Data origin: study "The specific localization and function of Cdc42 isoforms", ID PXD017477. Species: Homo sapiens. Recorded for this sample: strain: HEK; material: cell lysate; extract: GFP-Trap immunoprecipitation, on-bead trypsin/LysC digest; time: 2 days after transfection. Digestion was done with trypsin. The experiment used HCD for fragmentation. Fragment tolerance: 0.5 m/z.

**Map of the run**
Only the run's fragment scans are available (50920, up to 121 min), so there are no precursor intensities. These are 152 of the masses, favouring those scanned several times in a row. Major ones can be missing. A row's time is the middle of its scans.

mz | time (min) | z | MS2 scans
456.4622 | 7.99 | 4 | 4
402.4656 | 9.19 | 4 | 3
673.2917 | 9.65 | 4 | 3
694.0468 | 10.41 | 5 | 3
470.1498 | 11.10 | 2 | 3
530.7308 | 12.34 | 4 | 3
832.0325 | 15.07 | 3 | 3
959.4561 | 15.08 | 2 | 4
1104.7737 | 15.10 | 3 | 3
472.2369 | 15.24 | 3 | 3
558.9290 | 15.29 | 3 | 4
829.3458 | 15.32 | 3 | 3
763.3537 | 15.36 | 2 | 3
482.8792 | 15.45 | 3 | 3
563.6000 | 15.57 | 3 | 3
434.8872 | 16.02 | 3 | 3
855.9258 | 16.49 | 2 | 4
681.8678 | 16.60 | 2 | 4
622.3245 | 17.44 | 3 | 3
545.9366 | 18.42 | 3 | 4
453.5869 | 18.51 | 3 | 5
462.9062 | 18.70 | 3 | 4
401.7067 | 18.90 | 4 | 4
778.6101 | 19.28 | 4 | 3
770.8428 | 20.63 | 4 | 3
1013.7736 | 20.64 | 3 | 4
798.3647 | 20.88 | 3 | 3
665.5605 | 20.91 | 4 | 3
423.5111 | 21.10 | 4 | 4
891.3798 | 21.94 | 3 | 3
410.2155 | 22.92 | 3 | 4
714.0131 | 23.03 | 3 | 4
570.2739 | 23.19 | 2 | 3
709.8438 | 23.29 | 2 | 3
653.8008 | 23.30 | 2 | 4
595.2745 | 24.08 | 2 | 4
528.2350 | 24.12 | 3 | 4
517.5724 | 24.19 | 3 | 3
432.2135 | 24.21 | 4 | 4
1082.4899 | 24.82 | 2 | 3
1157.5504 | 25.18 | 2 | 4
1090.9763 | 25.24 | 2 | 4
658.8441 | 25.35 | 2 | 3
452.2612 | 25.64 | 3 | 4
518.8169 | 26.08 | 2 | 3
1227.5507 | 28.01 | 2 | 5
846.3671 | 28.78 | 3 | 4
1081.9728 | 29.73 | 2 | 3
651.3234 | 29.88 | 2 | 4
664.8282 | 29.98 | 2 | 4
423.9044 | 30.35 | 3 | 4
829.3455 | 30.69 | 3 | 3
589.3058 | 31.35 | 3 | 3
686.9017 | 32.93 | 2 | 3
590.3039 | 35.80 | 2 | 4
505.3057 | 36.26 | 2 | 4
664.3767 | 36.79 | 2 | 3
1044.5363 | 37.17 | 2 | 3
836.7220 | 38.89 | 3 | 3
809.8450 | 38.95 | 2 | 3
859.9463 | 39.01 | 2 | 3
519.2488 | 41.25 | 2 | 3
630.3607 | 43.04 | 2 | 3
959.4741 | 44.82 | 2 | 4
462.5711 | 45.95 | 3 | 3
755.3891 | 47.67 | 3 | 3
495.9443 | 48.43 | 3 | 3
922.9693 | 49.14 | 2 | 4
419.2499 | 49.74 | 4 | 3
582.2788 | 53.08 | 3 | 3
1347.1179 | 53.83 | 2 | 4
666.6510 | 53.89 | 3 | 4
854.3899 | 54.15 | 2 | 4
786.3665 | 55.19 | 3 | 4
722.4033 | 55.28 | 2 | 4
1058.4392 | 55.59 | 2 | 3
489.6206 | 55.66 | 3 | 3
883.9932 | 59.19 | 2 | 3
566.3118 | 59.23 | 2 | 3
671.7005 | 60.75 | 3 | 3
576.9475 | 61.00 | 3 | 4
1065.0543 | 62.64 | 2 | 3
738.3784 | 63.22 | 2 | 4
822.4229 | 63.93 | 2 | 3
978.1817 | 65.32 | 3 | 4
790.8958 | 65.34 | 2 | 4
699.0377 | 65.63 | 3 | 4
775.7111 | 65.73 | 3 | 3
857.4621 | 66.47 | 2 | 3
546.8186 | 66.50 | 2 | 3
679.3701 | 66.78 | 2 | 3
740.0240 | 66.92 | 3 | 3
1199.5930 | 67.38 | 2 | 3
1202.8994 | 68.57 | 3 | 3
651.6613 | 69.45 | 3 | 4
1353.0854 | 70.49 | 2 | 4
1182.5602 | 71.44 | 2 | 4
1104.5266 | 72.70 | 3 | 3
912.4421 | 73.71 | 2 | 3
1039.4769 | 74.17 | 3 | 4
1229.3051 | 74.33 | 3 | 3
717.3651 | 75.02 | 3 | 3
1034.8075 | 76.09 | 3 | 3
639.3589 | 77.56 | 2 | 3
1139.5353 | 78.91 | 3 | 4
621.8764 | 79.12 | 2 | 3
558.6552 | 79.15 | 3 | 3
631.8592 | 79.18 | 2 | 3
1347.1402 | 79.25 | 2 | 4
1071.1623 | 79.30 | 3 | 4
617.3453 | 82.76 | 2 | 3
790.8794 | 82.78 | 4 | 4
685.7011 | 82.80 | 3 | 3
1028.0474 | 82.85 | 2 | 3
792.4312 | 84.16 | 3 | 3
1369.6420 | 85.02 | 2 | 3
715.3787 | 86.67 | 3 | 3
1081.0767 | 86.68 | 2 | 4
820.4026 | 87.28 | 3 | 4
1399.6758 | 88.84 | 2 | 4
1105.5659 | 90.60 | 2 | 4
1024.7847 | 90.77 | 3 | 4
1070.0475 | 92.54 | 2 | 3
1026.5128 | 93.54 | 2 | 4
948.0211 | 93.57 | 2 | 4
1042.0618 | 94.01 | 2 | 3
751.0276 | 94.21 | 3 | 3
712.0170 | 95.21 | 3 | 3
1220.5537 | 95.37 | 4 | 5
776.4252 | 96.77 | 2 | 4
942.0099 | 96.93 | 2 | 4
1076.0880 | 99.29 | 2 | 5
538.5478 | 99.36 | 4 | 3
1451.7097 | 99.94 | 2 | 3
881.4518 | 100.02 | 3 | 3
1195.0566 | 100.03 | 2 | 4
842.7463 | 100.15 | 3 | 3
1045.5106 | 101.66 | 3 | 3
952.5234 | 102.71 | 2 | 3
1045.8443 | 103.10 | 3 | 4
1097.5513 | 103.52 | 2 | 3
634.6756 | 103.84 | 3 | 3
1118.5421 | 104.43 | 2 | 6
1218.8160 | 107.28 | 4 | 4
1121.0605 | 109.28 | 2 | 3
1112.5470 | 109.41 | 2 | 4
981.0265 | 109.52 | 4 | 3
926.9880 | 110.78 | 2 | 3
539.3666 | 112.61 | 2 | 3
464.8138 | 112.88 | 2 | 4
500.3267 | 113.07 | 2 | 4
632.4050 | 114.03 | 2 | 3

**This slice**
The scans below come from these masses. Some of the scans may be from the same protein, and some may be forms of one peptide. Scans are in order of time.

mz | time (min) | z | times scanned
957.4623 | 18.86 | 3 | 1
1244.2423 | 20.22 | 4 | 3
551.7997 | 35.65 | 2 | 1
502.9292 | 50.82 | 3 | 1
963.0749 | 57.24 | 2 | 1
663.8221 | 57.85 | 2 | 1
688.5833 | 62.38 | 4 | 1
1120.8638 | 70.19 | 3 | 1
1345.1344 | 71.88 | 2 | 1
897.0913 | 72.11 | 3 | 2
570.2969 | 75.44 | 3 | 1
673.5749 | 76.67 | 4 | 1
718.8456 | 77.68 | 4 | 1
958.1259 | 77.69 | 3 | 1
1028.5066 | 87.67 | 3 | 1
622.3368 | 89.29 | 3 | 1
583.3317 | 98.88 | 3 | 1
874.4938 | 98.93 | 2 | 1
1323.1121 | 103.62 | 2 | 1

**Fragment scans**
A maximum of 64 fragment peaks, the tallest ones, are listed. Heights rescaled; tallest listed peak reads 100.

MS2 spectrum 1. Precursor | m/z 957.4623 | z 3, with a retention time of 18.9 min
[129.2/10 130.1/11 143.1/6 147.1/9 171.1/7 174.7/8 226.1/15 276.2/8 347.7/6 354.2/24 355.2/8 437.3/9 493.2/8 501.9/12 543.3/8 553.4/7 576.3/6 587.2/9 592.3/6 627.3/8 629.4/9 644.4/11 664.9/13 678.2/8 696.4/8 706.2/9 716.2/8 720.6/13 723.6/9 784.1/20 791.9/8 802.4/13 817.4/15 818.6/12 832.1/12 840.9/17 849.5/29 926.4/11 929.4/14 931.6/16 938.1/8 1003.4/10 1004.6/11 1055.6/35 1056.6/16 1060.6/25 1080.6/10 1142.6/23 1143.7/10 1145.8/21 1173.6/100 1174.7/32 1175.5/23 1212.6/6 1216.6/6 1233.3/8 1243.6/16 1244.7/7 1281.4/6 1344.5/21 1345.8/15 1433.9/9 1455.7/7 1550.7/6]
Top candidate: AVSQSRNEMGIPQQTTSPENAGPQNTK
Match probability: 0.90
Source protein: Disks large-associated protein 5 (DLGAP5, Q15398)
Marked peaks:
1173.6: b11
1055.6: y10
1174.7: b11 iso1
849.5: y16++
1060.6: b10
1142.6: y11
1243.6: y12
1056.6: y10 iso1
644.4: y6
130.1: y1-NH3
129.2: y1-H2O
1143.7: y11 iso1
1003.4: b9
147.1: y1
587.2: y5
629.4: b6
791.9: y15-H2O++
1455.7: y14-NH3
171.1: b2
1244.7: y12 iso1
143.1: a2

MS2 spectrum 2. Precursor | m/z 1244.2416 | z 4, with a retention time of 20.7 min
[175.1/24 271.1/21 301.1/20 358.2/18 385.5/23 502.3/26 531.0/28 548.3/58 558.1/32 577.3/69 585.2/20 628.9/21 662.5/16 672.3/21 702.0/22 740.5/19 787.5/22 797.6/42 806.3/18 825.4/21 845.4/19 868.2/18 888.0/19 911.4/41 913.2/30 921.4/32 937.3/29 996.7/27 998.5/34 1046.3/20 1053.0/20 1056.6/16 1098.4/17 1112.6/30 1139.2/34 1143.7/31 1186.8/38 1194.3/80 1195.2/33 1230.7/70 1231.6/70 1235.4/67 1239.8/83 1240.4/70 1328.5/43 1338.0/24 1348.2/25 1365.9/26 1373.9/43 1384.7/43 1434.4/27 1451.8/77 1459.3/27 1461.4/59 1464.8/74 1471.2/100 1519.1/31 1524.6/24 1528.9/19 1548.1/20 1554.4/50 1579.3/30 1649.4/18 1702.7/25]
Top candidate: unassigned

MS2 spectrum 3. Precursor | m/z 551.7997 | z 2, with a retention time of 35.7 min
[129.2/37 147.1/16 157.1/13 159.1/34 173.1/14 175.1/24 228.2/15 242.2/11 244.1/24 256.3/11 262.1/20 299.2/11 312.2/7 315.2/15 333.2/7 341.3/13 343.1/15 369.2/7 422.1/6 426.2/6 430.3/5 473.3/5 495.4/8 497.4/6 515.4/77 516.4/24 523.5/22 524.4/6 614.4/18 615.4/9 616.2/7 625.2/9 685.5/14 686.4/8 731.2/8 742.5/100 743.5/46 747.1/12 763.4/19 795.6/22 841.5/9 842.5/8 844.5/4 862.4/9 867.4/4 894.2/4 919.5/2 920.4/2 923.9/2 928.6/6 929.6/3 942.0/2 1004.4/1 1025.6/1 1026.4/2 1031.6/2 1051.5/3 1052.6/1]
Top candidate: ACSVGAVPGITK
Match probability: 0.90
Source protein: Guanine nucleotide-binding protein-like 3-like protein (GNL3L, Q9NVN8)
Marked peaks:
742.5: y8
515.4: y5
743.5: y8 iso1
129.2: y1-H2O
244.1: b3-H2O
175.1: b2
262.1: b3
614.4: y6
147.1: y1 or a2
343.1: b4-H2O
685.5: y7
157.1: b2-H2O
615.4: y6 iso1
841.5: y9
686.4: y7 iso1
333.2: a4
928.6: y10
497.4: y5-H2O
929.6: y10 iso1
1031.6: y11

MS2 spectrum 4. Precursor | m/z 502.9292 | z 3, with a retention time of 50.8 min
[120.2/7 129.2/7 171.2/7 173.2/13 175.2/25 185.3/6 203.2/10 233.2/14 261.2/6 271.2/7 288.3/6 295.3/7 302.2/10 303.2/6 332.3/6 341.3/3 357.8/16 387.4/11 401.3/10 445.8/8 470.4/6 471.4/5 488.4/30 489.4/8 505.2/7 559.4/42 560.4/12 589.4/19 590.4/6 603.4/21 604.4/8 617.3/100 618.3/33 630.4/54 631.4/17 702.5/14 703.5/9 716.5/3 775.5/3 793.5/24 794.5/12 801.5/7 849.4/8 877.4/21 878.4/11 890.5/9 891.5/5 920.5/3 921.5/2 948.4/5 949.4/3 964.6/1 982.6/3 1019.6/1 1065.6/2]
Top candidate: REDCLPYAATVLR
Match probability: 0.90
Source protein: Tubulin-specific chaperone D (TBCD, Q9BTW9)
Marked peaks:
617.3: b5
630.4: y6
559.4: y5
618.3: b5 iso1
488.4: y4
175.2: y1
793.5: y7
877.4: b7
589.4: a5
631.4: y6 iso1
357.8: b6++
560.4: y5 iso1
794.5: y7 iso1
387.4: y3
878.4: b7 iso1
401.3: b3
890.5: y8
445.8: y8++
489.4: y4 iso1
271.2: y2-NH3
129.2: a1
288.3: y2
470.4: y4-H2O
891.5: y8 iso1
948.4: b8
949.4: b8 iso1
775.5: y7-H2O
1019.6: b9

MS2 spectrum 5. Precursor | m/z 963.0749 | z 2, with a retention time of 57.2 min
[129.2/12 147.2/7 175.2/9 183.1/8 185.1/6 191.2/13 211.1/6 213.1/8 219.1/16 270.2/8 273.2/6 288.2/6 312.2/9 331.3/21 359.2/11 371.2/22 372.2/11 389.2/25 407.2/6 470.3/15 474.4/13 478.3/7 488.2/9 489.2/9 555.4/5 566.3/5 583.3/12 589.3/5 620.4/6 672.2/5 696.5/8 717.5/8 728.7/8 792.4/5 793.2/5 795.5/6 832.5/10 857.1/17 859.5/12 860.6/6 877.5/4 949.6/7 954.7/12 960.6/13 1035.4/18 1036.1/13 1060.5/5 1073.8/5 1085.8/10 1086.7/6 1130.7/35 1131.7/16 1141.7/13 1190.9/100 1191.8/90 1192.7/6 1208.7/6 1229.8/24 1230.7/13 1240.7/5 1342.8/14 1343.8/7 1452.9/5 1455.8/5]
Top candidate: VIEQLLVGLKDKDTVVR
Match probability: 0.99
Source protein: Tubulin-specific chaperone D (TBCD, Q9BTW9)
Marked peaks:
1130.7: y10
1229.8: y11
857.1: y15++
1131.7: y10 iso1
470.3: b4
1342.8: y12
474.4: y4
1230.7: y11 iso1
960.6: y8
583.3: b5
832.5: y7
175.2: y1
717.5: y6
213.1: b2
696.5: b6
728.7: y13++
1343.8: y12 iso1
1208.7: b11
185.1: a2
795.5: b7
672.2: y12++
566.3: b5-NH3
1073.8: y9
1455.8: y13
589.3: y5
555.4: a5
792.4: y14++

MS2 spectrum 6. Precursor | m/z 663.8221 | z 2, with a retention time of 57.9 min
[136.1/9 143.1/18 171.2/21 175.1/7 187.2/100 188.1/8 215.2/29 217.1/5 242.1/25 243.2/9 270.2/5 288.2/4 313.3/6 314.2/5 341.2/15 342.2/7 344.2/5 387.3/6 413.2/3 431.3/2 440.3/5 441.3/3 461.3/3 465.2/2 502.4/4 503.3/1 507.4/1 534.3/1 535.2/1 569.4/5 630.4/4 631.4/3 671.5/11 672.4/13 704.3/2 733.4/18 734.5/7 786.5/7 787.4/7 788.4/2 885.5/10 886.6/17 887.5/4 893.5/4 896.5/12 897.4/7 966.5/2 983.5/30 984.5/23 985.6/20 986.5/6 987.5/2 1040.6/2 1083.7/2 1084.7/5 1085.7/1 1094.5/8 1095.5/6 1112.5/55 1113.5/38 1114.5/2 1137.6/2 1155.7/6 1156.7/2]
Top candidate: TIESYCQDVLR
Match probability: 0.90
Source protein: Guanine nucleotide-binding protein-like 3-like protein (GNL3L, Q9NVN8)
Marked peaks:
187.2: a2
1112.5: y9
1113.5: y9 iso1
983.5: y8
215.2: b2
984.5: y8 iso1
733.4: y6
896.5: y7
136.1: immonium Y
1094.5: y9-H2O
175.1: y1
897.4: y7 iso1
734.5: y6 iso1
387.3: y3
270.2: y2-H2O
344.2: b3
288.2: y2
630.4: y5
502.4: y4
413.2: b4-H2O
431.3: b4
503.3: y4 iso1

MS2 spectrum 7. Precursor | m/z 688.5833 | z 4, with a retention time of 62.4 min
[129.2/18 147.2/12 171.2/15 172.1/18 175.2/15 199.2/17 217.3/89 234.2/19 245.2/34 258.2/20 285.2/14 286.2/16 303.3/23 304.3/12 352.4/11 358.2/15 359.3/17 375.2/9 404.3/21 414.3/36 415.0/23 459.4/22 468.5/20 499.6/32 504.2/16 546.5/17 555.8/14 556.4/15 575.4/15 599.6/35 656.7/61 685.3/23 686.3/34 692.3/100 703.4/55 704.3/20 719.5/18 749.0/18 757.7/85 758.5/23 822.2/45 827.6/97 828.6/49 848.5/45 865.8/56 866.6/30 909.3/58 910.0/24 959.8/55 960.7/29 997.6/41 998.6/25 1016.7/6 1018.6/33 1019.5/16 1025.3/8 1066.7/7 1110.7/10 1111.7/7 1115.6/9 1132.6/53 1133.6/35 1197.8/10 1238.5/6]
Top candidate: QDMEQAMTSSEMANSLGLPALKDRK
Match probability: 0.99
Source protein: ADP-ribosylation factor-like protein 1 (ARL1, P40616)
Marked peaks:
692.3: y13++
827.6: y7
757.7: y14++
656.7: y12++
909.3: y17++
865.8: y16++
703.4: b6
959.8: y18++
828.6: y7 iso1
822.2: y15++
997.6: y9
414.3: y7++
599.6: y11++
686.3: b6-NH3
499.6: y9++ or y14-H2O+++
998.6: y9 iso1
303.3: y2
685.3: b12++ or b6-H2O
468.5: b8++
704.3: b6 iso1
129.2: y1-H2O
546.5: y4
504.2: b4
286.2: y2-NH3
358.2: b3-NH3
285.2: y2-H2O
147.2: y1
352.4: b6++
1110.7: y10
1197.8: y11
1115.6: y21-H2O++
375.2: b3
1025.3: y19++
1111.7: y10 iso1
1238.5: b11

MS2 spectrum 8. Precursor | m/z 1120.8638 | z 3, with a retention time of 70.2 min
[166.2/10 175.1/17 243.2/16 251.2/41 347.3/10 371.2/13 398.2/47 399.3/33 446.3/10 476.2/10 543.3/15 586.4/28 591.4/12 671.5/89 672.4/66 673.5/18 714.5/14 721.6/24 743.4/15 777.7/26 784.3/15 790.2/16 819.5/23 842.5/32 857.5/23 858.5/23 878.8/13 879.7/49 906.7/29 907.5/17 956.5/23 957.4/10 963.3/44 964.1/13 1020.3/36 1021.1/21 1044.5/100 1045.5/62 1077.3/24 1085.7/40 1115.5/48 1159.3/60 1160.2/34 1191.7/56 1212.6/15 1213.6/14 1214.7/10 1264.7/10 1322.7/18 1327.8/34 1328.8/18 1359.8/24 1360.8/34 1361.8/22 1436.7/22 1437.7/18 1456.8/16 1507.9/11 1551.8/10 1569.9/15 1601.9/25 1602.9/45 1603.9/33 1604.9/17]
Top candidate: RQEEFEHKEEVLQELNMFPQLDDEATR
Match probability: 0.99
Source protein: Guanine nucleotide-binding protein-like 3-like protein (GNL3L, Q9NVN8)
Marked peaks:
1044.5: y9
1045.5: y9 iso1
1159.3: b18++
1191.7: y10
1602.9: y26++
963.3: b15++
1085.7: b17++
1020.3: b16++
906.7: b14++
777.7: b12++
721.6: b11++
819.5: y7 or b6
956.5: b7
1436.7: y12
1437.7: y12 iso1
1322.7: y11
175.1: y1
543.3: b4
591.4: y5
1507.9: b24++
476.2: y4
347.3: y3
957.4: b7 iso1

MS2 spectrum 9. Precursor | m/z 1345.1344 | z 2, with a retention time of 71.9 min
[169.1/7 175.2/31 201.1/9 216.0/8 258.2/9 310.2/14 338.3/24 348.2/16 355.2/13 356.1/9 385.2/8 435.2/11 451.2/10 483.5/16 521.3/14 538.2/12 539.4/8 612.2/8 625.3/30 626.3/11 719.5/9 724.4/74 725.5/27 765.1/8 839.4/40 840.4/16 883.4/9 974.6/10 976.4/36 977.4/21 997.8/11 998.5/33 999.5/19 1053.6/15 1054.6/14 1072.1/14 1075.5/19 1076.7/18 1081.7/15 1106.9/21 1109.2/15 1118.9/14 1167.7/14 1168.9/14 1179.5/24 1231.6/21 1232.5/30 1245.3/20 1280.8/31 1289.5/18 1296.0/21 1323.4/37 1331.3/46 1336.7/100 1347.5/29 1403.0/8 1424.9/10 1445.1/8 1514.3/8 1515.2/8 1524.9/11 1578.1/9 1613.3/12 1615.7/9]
Top candidate: ISM[+15.9949]FCHVEPE[-18.0106]QVICVHDVSSIYR
Match probability: 0.20
Could also be: ISM[+15.9949]FCHVE[-18.0106]PEQVICVHDVSSIYR - 0.15; other - 0.65
The fragments leave the site open.
Source protein: CTP synthase 1 (CTPS1, P17812), if the peptide is right
Marked peaks, assuming the first:
724.4: y6
839.4: y7
976.4: y8
175.2: y1
625.3: y5
725.5: y6 iso1
338.3: y2
977.4: y8 iso1
1245.3: y21++
1075.5: y9
348.2: b3
840.4: y7 iso1
521.3: y4-NH3
538.2: y4
626.3: y5 iso1
451.2: y3
201.1: b2

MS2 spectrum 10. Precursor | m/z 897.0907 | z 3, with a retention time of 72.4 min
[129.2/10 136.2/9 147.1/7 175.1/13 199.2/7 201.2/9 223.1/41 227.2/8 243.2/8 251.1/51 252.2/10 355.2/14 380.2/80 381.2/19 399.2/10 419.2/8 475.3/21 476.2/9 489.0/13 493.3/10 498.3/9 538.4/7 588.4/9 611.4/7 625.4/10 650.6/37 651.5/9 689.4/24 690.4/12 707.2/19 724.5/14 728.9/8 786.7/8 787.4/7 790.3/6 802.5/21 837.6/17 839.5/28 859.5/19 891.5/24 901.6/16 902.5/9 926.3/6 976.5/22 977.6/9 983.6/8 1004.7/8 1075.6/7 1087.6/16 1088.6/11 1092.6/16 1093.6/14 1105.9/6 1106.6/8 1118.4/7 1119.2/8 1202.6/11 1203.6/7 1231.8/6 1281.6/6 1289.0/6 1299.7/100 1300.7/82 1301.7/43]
Top candidate: ISM[+15.9949]FCHVE[-18.0106]PEQVICVHDVSSIYR
Match probability: 0.15
Could also be: ISM[+15.9949]FCHVEPE[-18.0106]QVICVHDVSSIYR - 0.15; other - 0.70
The fragments leave the site open.
Source protein: CTP synthase 1 (CTPS1, P17812), if the peptide is right
Marked peaks, assuming the first:
1299.7: b11
1300.7: b11 iso1
650.6: b11++
839.5: y7
891.5: parent-H2O+++
976.5: y8
859.5: y22+++
724.5: y6
175.1: y1
489.0: y8++
625.4: y5
201.2: b2
136.2: immonium Y
977.6: y8 iso1
983.6: b17++
538.4: y4
1075.6: y9
926.3: b16++
1289.0: y22++
1281.6: b11-H2O

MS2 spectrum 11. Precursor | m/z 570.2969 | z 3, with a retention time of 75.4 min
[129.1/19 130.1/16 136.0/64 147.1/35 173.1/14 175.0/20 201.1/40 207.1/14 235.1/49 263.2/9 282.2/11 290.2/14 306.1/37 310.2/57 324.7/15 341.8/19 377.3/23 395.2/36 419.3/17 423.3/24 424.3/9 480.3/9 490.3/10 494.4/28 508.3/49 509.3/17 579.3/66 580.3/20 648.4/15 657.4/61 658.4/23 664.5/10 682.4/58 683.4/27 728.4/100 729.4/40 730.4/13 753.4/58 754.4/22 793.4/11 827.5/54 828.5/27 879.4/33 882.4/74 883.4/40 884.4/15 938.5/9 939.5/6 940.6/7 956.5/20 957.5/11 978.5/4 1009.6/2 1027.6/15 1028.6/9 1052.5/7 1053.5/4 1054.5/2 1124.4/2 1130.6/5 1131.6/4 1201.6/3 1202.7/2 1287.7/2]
Top candidate: HGSILACAEVAYALYK
Match probability: 0.90
Source protein: Tubulin-specific chaperone D (TBCD, Q9BTW9)
Marked peaks:
728.4: y6
882.4: b9
579.3: b6
136.0: immonium Y
657.4: y5
753.4: b8
682.4: b7
310.2: y2
827.5: y7
508.3: b5
729.4: y6 iso1
883.4: b9 iso1
395.2: b4
147.1: y1
494.4: y4
828.5: y7 iso1
683.4: b7 iso1
423.3: y3
377.3: b8++
658.4: y5 iso1
754.4: b8 iso1
956.5: y8
580.3: b6 iso1
341.8: b7++
129.1: y1-H2O
509.3: b5 iso1
1027.6: y9
290.2: b6++
957.5: y8 iso1
282.2: b3
490.3: b5-H2O
424.3: y3 iso1
480.3: a5
1028.6: y9 iso1
1052.5: b11
1130.6: y10
1131.6: y10 iso1
1053.5: b11 iso1
1201.6: y11
1202.7: y11 iso1
1009.6: y9-H2O

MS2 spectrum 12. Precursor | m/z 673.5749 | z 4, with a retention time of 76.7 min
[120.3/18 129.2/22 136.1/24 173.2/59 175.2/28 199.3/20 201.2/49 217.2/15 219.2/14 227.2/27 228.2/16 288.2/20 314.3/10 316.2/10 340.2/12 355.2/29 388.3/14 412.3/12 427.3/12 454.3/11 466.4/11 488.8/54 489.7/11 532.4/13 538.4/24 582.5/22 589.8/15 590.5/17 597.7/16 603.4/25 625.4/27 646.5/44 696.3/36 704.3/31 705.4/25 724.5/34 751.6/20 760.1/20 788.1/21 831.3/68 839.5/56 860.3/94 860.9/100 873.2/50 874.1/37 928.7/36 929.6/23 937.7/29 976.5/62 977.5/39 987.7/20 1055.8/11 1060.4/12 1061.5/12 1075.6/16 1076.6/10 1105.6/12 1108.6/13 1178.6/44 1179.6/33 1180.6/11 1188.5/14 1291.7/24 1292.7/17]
Top candidate: ISMFCHVEPEQVICVHDVSSIYR
Match probability: 0.90
Source protein: CTP synthase 1 (CTPS1, P17812)
Marked peaks:
860.3: y22+++
831.3: y21+++
976.5: y8
173.2: a2
839.5: y7
488.8: y8++
873.2: y15++
201.2: b2
646.5: y11++
1178.6: y10
977.5: y8 iso1
696.3: y12++
928.7: y16-H2O++
724.5: y6
1179.6: y10 iso1
704.3: y18+++
937.7: y16++
175.2: y1
625.4: y5
1291.7: y11
538.4: y4
136.1: immonium Y
582.5: y15+++ or b5
760.1: y13++
120.3: immonium F
1292.7: y11 iso1
1075.6: y9
1055.8: y18++
1076.6: y9 iso1
314.3: b3-H2O

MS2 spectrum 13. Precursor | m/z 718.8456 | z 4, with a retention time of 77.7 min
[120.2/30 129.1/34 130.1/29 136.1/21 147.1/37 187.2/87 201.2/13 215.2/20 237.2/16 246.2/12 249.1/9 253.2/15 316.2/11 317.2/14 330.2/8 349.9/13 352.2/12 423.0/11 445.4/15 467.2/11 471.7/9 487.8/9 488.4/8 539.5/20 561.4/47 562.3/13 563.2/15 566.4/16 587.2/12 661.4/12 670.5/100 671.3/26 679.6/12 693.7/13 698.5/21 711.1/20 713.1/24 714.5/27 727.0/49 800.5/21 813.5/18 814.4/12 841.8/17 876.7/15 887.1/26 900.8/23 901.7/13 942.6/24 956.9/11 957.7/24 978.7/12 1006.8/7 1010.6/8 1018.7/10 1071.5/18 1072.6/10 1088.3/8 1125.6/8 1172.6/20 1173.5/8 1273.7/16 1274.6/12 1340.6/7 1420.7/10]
Top candidate: TLDHVLTHGCFDIFTTEEDHPFAVK
Match probability: 0.90
Source protein: Tubulin-specific chaperone D (TBCD, Q9BTW9)
Marked peaks:
670.5: b12++
187.2: a2
727.0: b13++
561.4: y5
147.1: y1
129.1: y1-H2O
120.2: immonium F
714.5: parent-H2O++++
887.1: y23+++
942.6: y8
698.5: y6
800.5: b14++
1172.6: y10
539.5: b10++
215.2: b2
711.1: y12++
1071.5: y9
813.5: y7
566.4: b5
1273.7: y11
876.7: b23+++
317.2: y3
349.9: y6++
562.3: y5 iso1
246.2: y2
1274.6: y11 iso1
814.4: y7 iso1
679.6: b6
661.4: b6-H2O or b12-H2O++
978.7: y17++
467.2: b4
1072.6: y9 iso1
1420.7: y12
487.8: b9++
1173.5: y10 iso1
330.2: b3
1088.3: b19++

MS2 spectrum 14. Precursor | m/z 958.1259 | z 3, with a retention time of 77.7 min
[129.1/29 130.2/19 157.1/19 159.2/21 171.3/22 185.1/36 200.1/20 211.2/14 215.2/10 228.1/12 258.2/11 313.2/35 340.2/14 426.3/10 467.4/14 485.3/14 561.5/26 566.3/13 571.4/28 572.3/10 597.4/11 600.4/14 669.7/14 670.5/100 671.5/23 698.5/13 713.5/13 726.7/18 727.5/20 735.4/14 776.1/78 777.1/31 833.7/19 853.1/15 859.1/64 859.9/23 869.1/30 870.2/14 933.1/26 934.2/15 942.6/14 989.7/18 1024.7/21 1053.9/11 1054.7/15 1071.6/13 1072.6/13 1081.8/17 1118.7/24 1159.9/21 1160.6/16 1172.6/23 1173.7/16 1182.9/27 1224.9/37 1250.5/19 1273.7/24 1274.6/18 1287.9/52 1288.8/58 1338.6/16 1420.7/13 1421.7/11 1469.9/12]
Same neutral mass as scan 13, at another charge and at about the same time. Shared peaks include that scan's b12++, y5, y6, y8, y9, y10, y11 and y12.
Top candidate: TLDHVLTHGCFDIFTTEEDHPFAVK
Match probability: 0.90
Source protein: Tubulin-specific chaperone D (TBCD, Q9BTW9)
Marked peaks:
670.5: b12++
1224.9: b11
129.1: y1-H2O
561.5: y5
1273.7: y11
1172.6: y10
1274.6: y11 iso1
1173.7: y10 iso1
853.1: b22+++
485.3: b13+++
340.2: b6++
467.4: b4
942.6: y8
698.5: y6
1420.7: y12
1071.6: y9
566.3: b5
1421.7: y12 iso1
215.2: b2

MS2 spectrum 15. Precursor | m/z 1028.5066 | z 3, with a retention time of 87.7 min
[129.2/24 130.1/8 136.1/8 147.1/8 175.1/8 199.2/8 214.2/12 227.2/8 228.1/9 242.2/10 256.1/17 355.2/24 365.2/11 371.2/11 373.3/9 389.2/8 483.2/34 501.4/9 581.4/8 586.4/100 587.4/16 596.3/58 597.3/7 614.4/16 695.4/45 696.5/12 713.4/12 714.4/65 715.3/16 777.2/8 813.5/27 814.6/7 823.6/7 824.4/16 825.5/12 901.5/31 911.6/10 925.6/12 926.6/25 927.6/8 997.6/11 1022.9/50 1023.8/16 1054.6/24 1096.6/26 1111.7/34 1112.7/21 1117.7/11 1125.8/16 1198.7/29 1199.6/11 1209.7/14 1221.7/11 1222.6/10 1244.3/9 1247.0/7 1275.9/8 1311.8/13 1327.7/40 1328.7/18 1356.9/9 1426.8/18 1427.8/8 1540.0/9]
Top candidate: no peptide assigned

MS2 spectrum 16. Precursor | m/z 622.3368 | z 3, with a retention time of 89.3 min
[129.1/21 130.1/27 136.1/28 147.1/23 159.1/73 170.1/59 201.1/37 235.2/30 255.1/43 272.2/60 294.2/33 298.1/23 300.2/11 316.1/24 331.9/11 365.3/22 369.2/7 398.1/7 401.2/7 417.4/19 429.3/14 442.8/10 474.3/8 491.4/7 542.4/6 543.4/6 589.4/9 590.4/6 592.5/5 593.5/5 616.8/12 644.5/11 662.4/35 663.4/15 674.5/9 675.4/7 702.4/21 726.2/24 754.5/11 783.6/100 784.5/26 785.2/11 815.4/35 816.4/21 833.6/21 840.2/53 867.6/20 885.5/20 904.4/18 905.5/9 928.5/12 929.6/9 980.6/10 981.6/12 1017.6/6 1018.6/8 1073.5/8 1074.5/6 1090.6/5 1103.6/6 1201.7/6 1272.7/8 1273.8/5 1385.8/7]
Top candidate: WLDYLRNELPTVAFK
Match probability: 0.99
Source protein: Guanine nucleotide-binding protein-like 3-like protein (GNL3L, Q9NVN8)
Marked peaks:
783.6: y13++
159.1: immonium W
272.2: a2
840.2: y14++
662.4: y6
294.2: y2
136.1: immonium Y
130.1: y1-NH3
726.2: y12++
147.1: y1
365.3: y3
129.1: y1-H2O
904.4: y8
663.4: y6 iso1
300.2: b2
644.5: y11++ or y6-H2O
331.9: y6++
905.5: y8 iso1
1073.5: b8-NH3
1018.6: y9
1074.5: b8-NH3 iso1
593.5: b9-H2O++
1090.6: b8

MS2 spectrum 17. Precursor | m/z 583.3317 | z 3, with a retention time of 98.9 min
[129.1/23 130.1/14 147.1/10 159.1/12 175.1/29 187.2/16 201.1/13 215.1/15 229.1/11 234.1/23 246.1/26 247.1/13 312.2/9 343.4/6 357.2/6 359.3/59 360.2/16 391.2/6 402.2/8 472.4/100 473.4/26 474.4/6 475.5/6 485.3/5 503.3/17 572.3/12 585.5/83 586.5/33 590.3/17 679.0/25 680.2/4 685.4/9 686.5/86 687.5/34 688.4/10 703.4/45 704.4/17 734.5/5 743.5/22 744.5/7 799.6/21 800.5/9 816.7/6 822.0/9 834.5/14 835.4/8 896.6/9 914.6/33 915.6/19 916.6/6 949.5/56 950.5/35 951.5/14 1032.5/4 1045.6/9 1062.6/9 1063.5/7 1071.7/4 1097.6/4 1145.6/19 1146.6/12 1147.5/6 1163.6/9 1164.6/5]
Top candidate: KAAMTSLMDLTLLLAR
Match probability: 0.99
Source protein: Tubulin-specific chaperone D (TBCD, Q9BTW9)
Marked peaks:
472.4: y4
686.5: y6
585.5: y5
359.3: y3
949.5: b9
703.4: b7
950.5: b9 iso1
687.5: y6 iso1
914.6: y8
586.5: y5 iso1
175.1: y1
473.4: y4 iso1
246.1: y2
799.6: y7
1145.6: b11-H2O
915.6: y8 iso1
704.4: b7 iso1
503.3: b5
590.3: b6
360.2: y3 iso1
834.5: b8
572.3: b6-H2O
1146.6: b11-H2O iso1
229.1: y2-NH3
1163.6: b11
800.5: y7 iso1
1062.6: b10
1045.6: y9
685.4: b7-H2O
835.4: b8 iso1
402.2: b4
1063.5: b10 iso1
485.3: b5-H2O
1164.6: b11 iso1

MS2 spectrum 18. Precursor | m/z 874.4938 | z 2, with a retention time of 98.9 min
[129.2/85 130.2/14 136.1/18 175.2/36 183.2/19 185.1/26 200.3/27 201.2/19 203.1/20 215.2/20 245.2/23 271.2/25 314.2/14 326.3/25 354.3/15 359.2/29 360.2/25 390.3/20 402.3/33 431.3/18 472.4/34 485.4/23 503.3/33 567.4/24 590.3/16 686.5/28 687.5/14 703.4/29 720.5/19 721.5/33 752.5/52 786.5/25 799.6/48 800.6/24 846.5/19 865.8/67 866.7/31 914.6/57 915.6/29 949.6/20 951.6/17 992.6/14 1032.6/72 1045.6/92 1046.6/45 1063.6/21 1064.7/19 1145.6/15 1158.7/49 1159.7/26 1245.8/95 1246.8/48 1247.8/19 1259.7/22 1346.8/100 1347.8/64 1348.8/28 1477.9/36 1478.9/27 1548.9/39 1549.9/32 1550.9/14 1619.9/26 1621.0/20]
Same neutral mass as scan 17, in a different charge state and at about the same time. The peaks in common include scan 17's b9, y1, y3, y4, y6, y7, y8 and y9.
Top candidate: KAAMTSLMDLTLLLAR
Match probability: 0.99
Source protein: Tubulin-specific chaperone D (TBCD, Q9BTW9)
Marked peaks:
1346.8: y12
1245.8: y11
1045.6: y9
865.8: parent-H2O++
1347.8: y12 iso1
914.6: y8
1158.7: y10
799.6: y7
1246.8: y11 iso1
1046.6: y9 iso1
1548.9: y14
1477.9: y13
175.2: y1
472.4: y4
402.3: b4
503.3: b5
1549.9: y14 iso1
359.2: y3
915.6: y8 iso1
703.4: b7
686.5: y6
1478.9: y13 iso1
200.3: b2
1159.7: y10 iso1
1619.9: y15
271.2: b3
567.4: y5-H2O
800.6: y7 iso1
485.4: b5-H2O
1259.7: b12-NH3
949.6: b9
1621.0: y15 iso1
183.2: b2-NH3
590.3: b6
1145.6: b11-H2O
687.5: y6 iso1

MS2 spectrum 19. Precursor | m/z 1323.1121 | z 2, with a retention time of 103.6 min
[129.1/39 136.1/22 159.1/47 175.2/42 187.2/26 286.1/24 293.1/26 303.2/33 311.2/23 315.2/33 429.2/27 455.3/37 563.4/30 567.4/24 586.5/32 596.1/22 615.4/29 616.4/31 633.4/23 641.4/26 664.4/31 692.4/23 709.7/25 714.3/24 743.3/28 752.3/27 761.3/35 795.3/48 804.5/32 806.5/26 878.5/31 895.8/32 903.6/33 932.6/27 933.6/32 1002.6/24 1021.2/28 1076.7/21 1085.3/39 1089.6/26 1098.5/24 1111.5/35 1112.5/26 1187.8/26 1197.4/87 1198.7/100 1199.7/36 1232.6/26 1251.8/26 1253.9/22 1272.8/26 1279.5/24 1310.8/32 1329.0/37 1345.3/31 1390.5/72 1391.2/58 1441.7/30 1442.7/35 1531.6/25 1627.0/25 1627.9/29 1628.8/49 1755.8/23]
Top candidate: VNWQSYLQGQMISAEDCEFIQR
Match probability: 0.90
Source protein: V-type proton ATPase subunit H (ATP6V1H, Q9UI12)
Marked peaks:
1197.4: y10
795.3: y6
159.1: immonium W
175.2: y1
761.3: b6-NH3
303.2: y2
1310.8: y11
563.4: y4
1441.7: y12
615.4: b5
1627.9: y14 iso1
1627.0: y14
286.1: y2-NH3
1002.6: b8-NH3
692.4: y5
136.1: immonium Y
1076.7: b9

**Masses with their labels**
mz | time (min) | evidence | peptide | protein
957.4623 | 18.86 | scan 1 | AVSQSRNEMGIPQQTTSPENAGPQNTK | DLGAP5
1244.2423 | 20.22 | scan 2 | unknown | -
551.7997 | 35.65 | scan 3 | ACSVGAVPGITK | GNL3L
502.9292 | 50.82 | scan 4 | REDCLPYAATVLR | TBCD
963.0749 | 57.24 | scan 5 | VIEQLLVGLKDKDTVVR | TBCD
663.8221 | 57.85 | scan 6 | TIESYCQDVLR | GNL3L
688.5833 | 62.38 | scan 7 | QDMEQAMTSSEMANSLGLPALKDRK | ARL1
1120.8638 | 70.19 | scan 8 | RQEEFEHKEEVLQELNMFPQLDDEATR | GNL3L
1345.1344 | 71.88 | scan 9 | ISM[+15.9949]FCHVEPE[-18.0106]QVICVHDVSSIYR (only a guess) | CTPS1, if the peptide is right
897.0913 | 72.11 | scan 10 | ISM[+15.9949]FCHVE[-18.0106]PEQVICVHDVSSIYR (only a guess) | CTPS1, if the peptide is right
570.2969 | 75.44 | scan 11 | HGSILACAEVAYALYK | TBCD
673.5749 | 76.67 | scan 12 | ISMFCHVEPEQVICVHDVSSIYR | CTPS1
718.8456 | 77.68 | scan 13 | TLDHVLTHGCFDIFTTEEDHPFAVK | TBCD
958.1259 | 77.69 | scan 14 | TLDHVLTHGCFDIFTTEEDHPFAVK | TBCD
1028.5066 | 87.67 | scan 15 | unknown | -
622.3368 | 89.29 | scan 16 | WLDYLRNELPTVAFK | GNL3L
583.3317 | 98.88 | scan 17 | KAAMTSLMDLTLLLAR | TBCD
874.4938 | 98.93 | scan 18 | KAAMTSLMDLTLLLAR | TBCD
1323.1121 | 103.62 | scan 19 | VNWQSYLQGQMISAEDCEFIQR | ATP6V1H

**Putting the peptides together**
- Scans 3, 6, 8 and 16: 4 peptides of Guanine nucleotide-binding protein-like 3-like protein (GNL3L, Q9NVN8). These scans cover residues 84-121, 186-200 and 277-288 of its 582 residues.
- Scans 4, 5, 11, 13, 14, 17 and 18: 5 peptides of Tubulin-specific chaperone D (TBCD, Q9BTW9). These scans cover residues 266-278, 361-377, 619-634, 873-888 and 1046-1070 of its 1192 residues.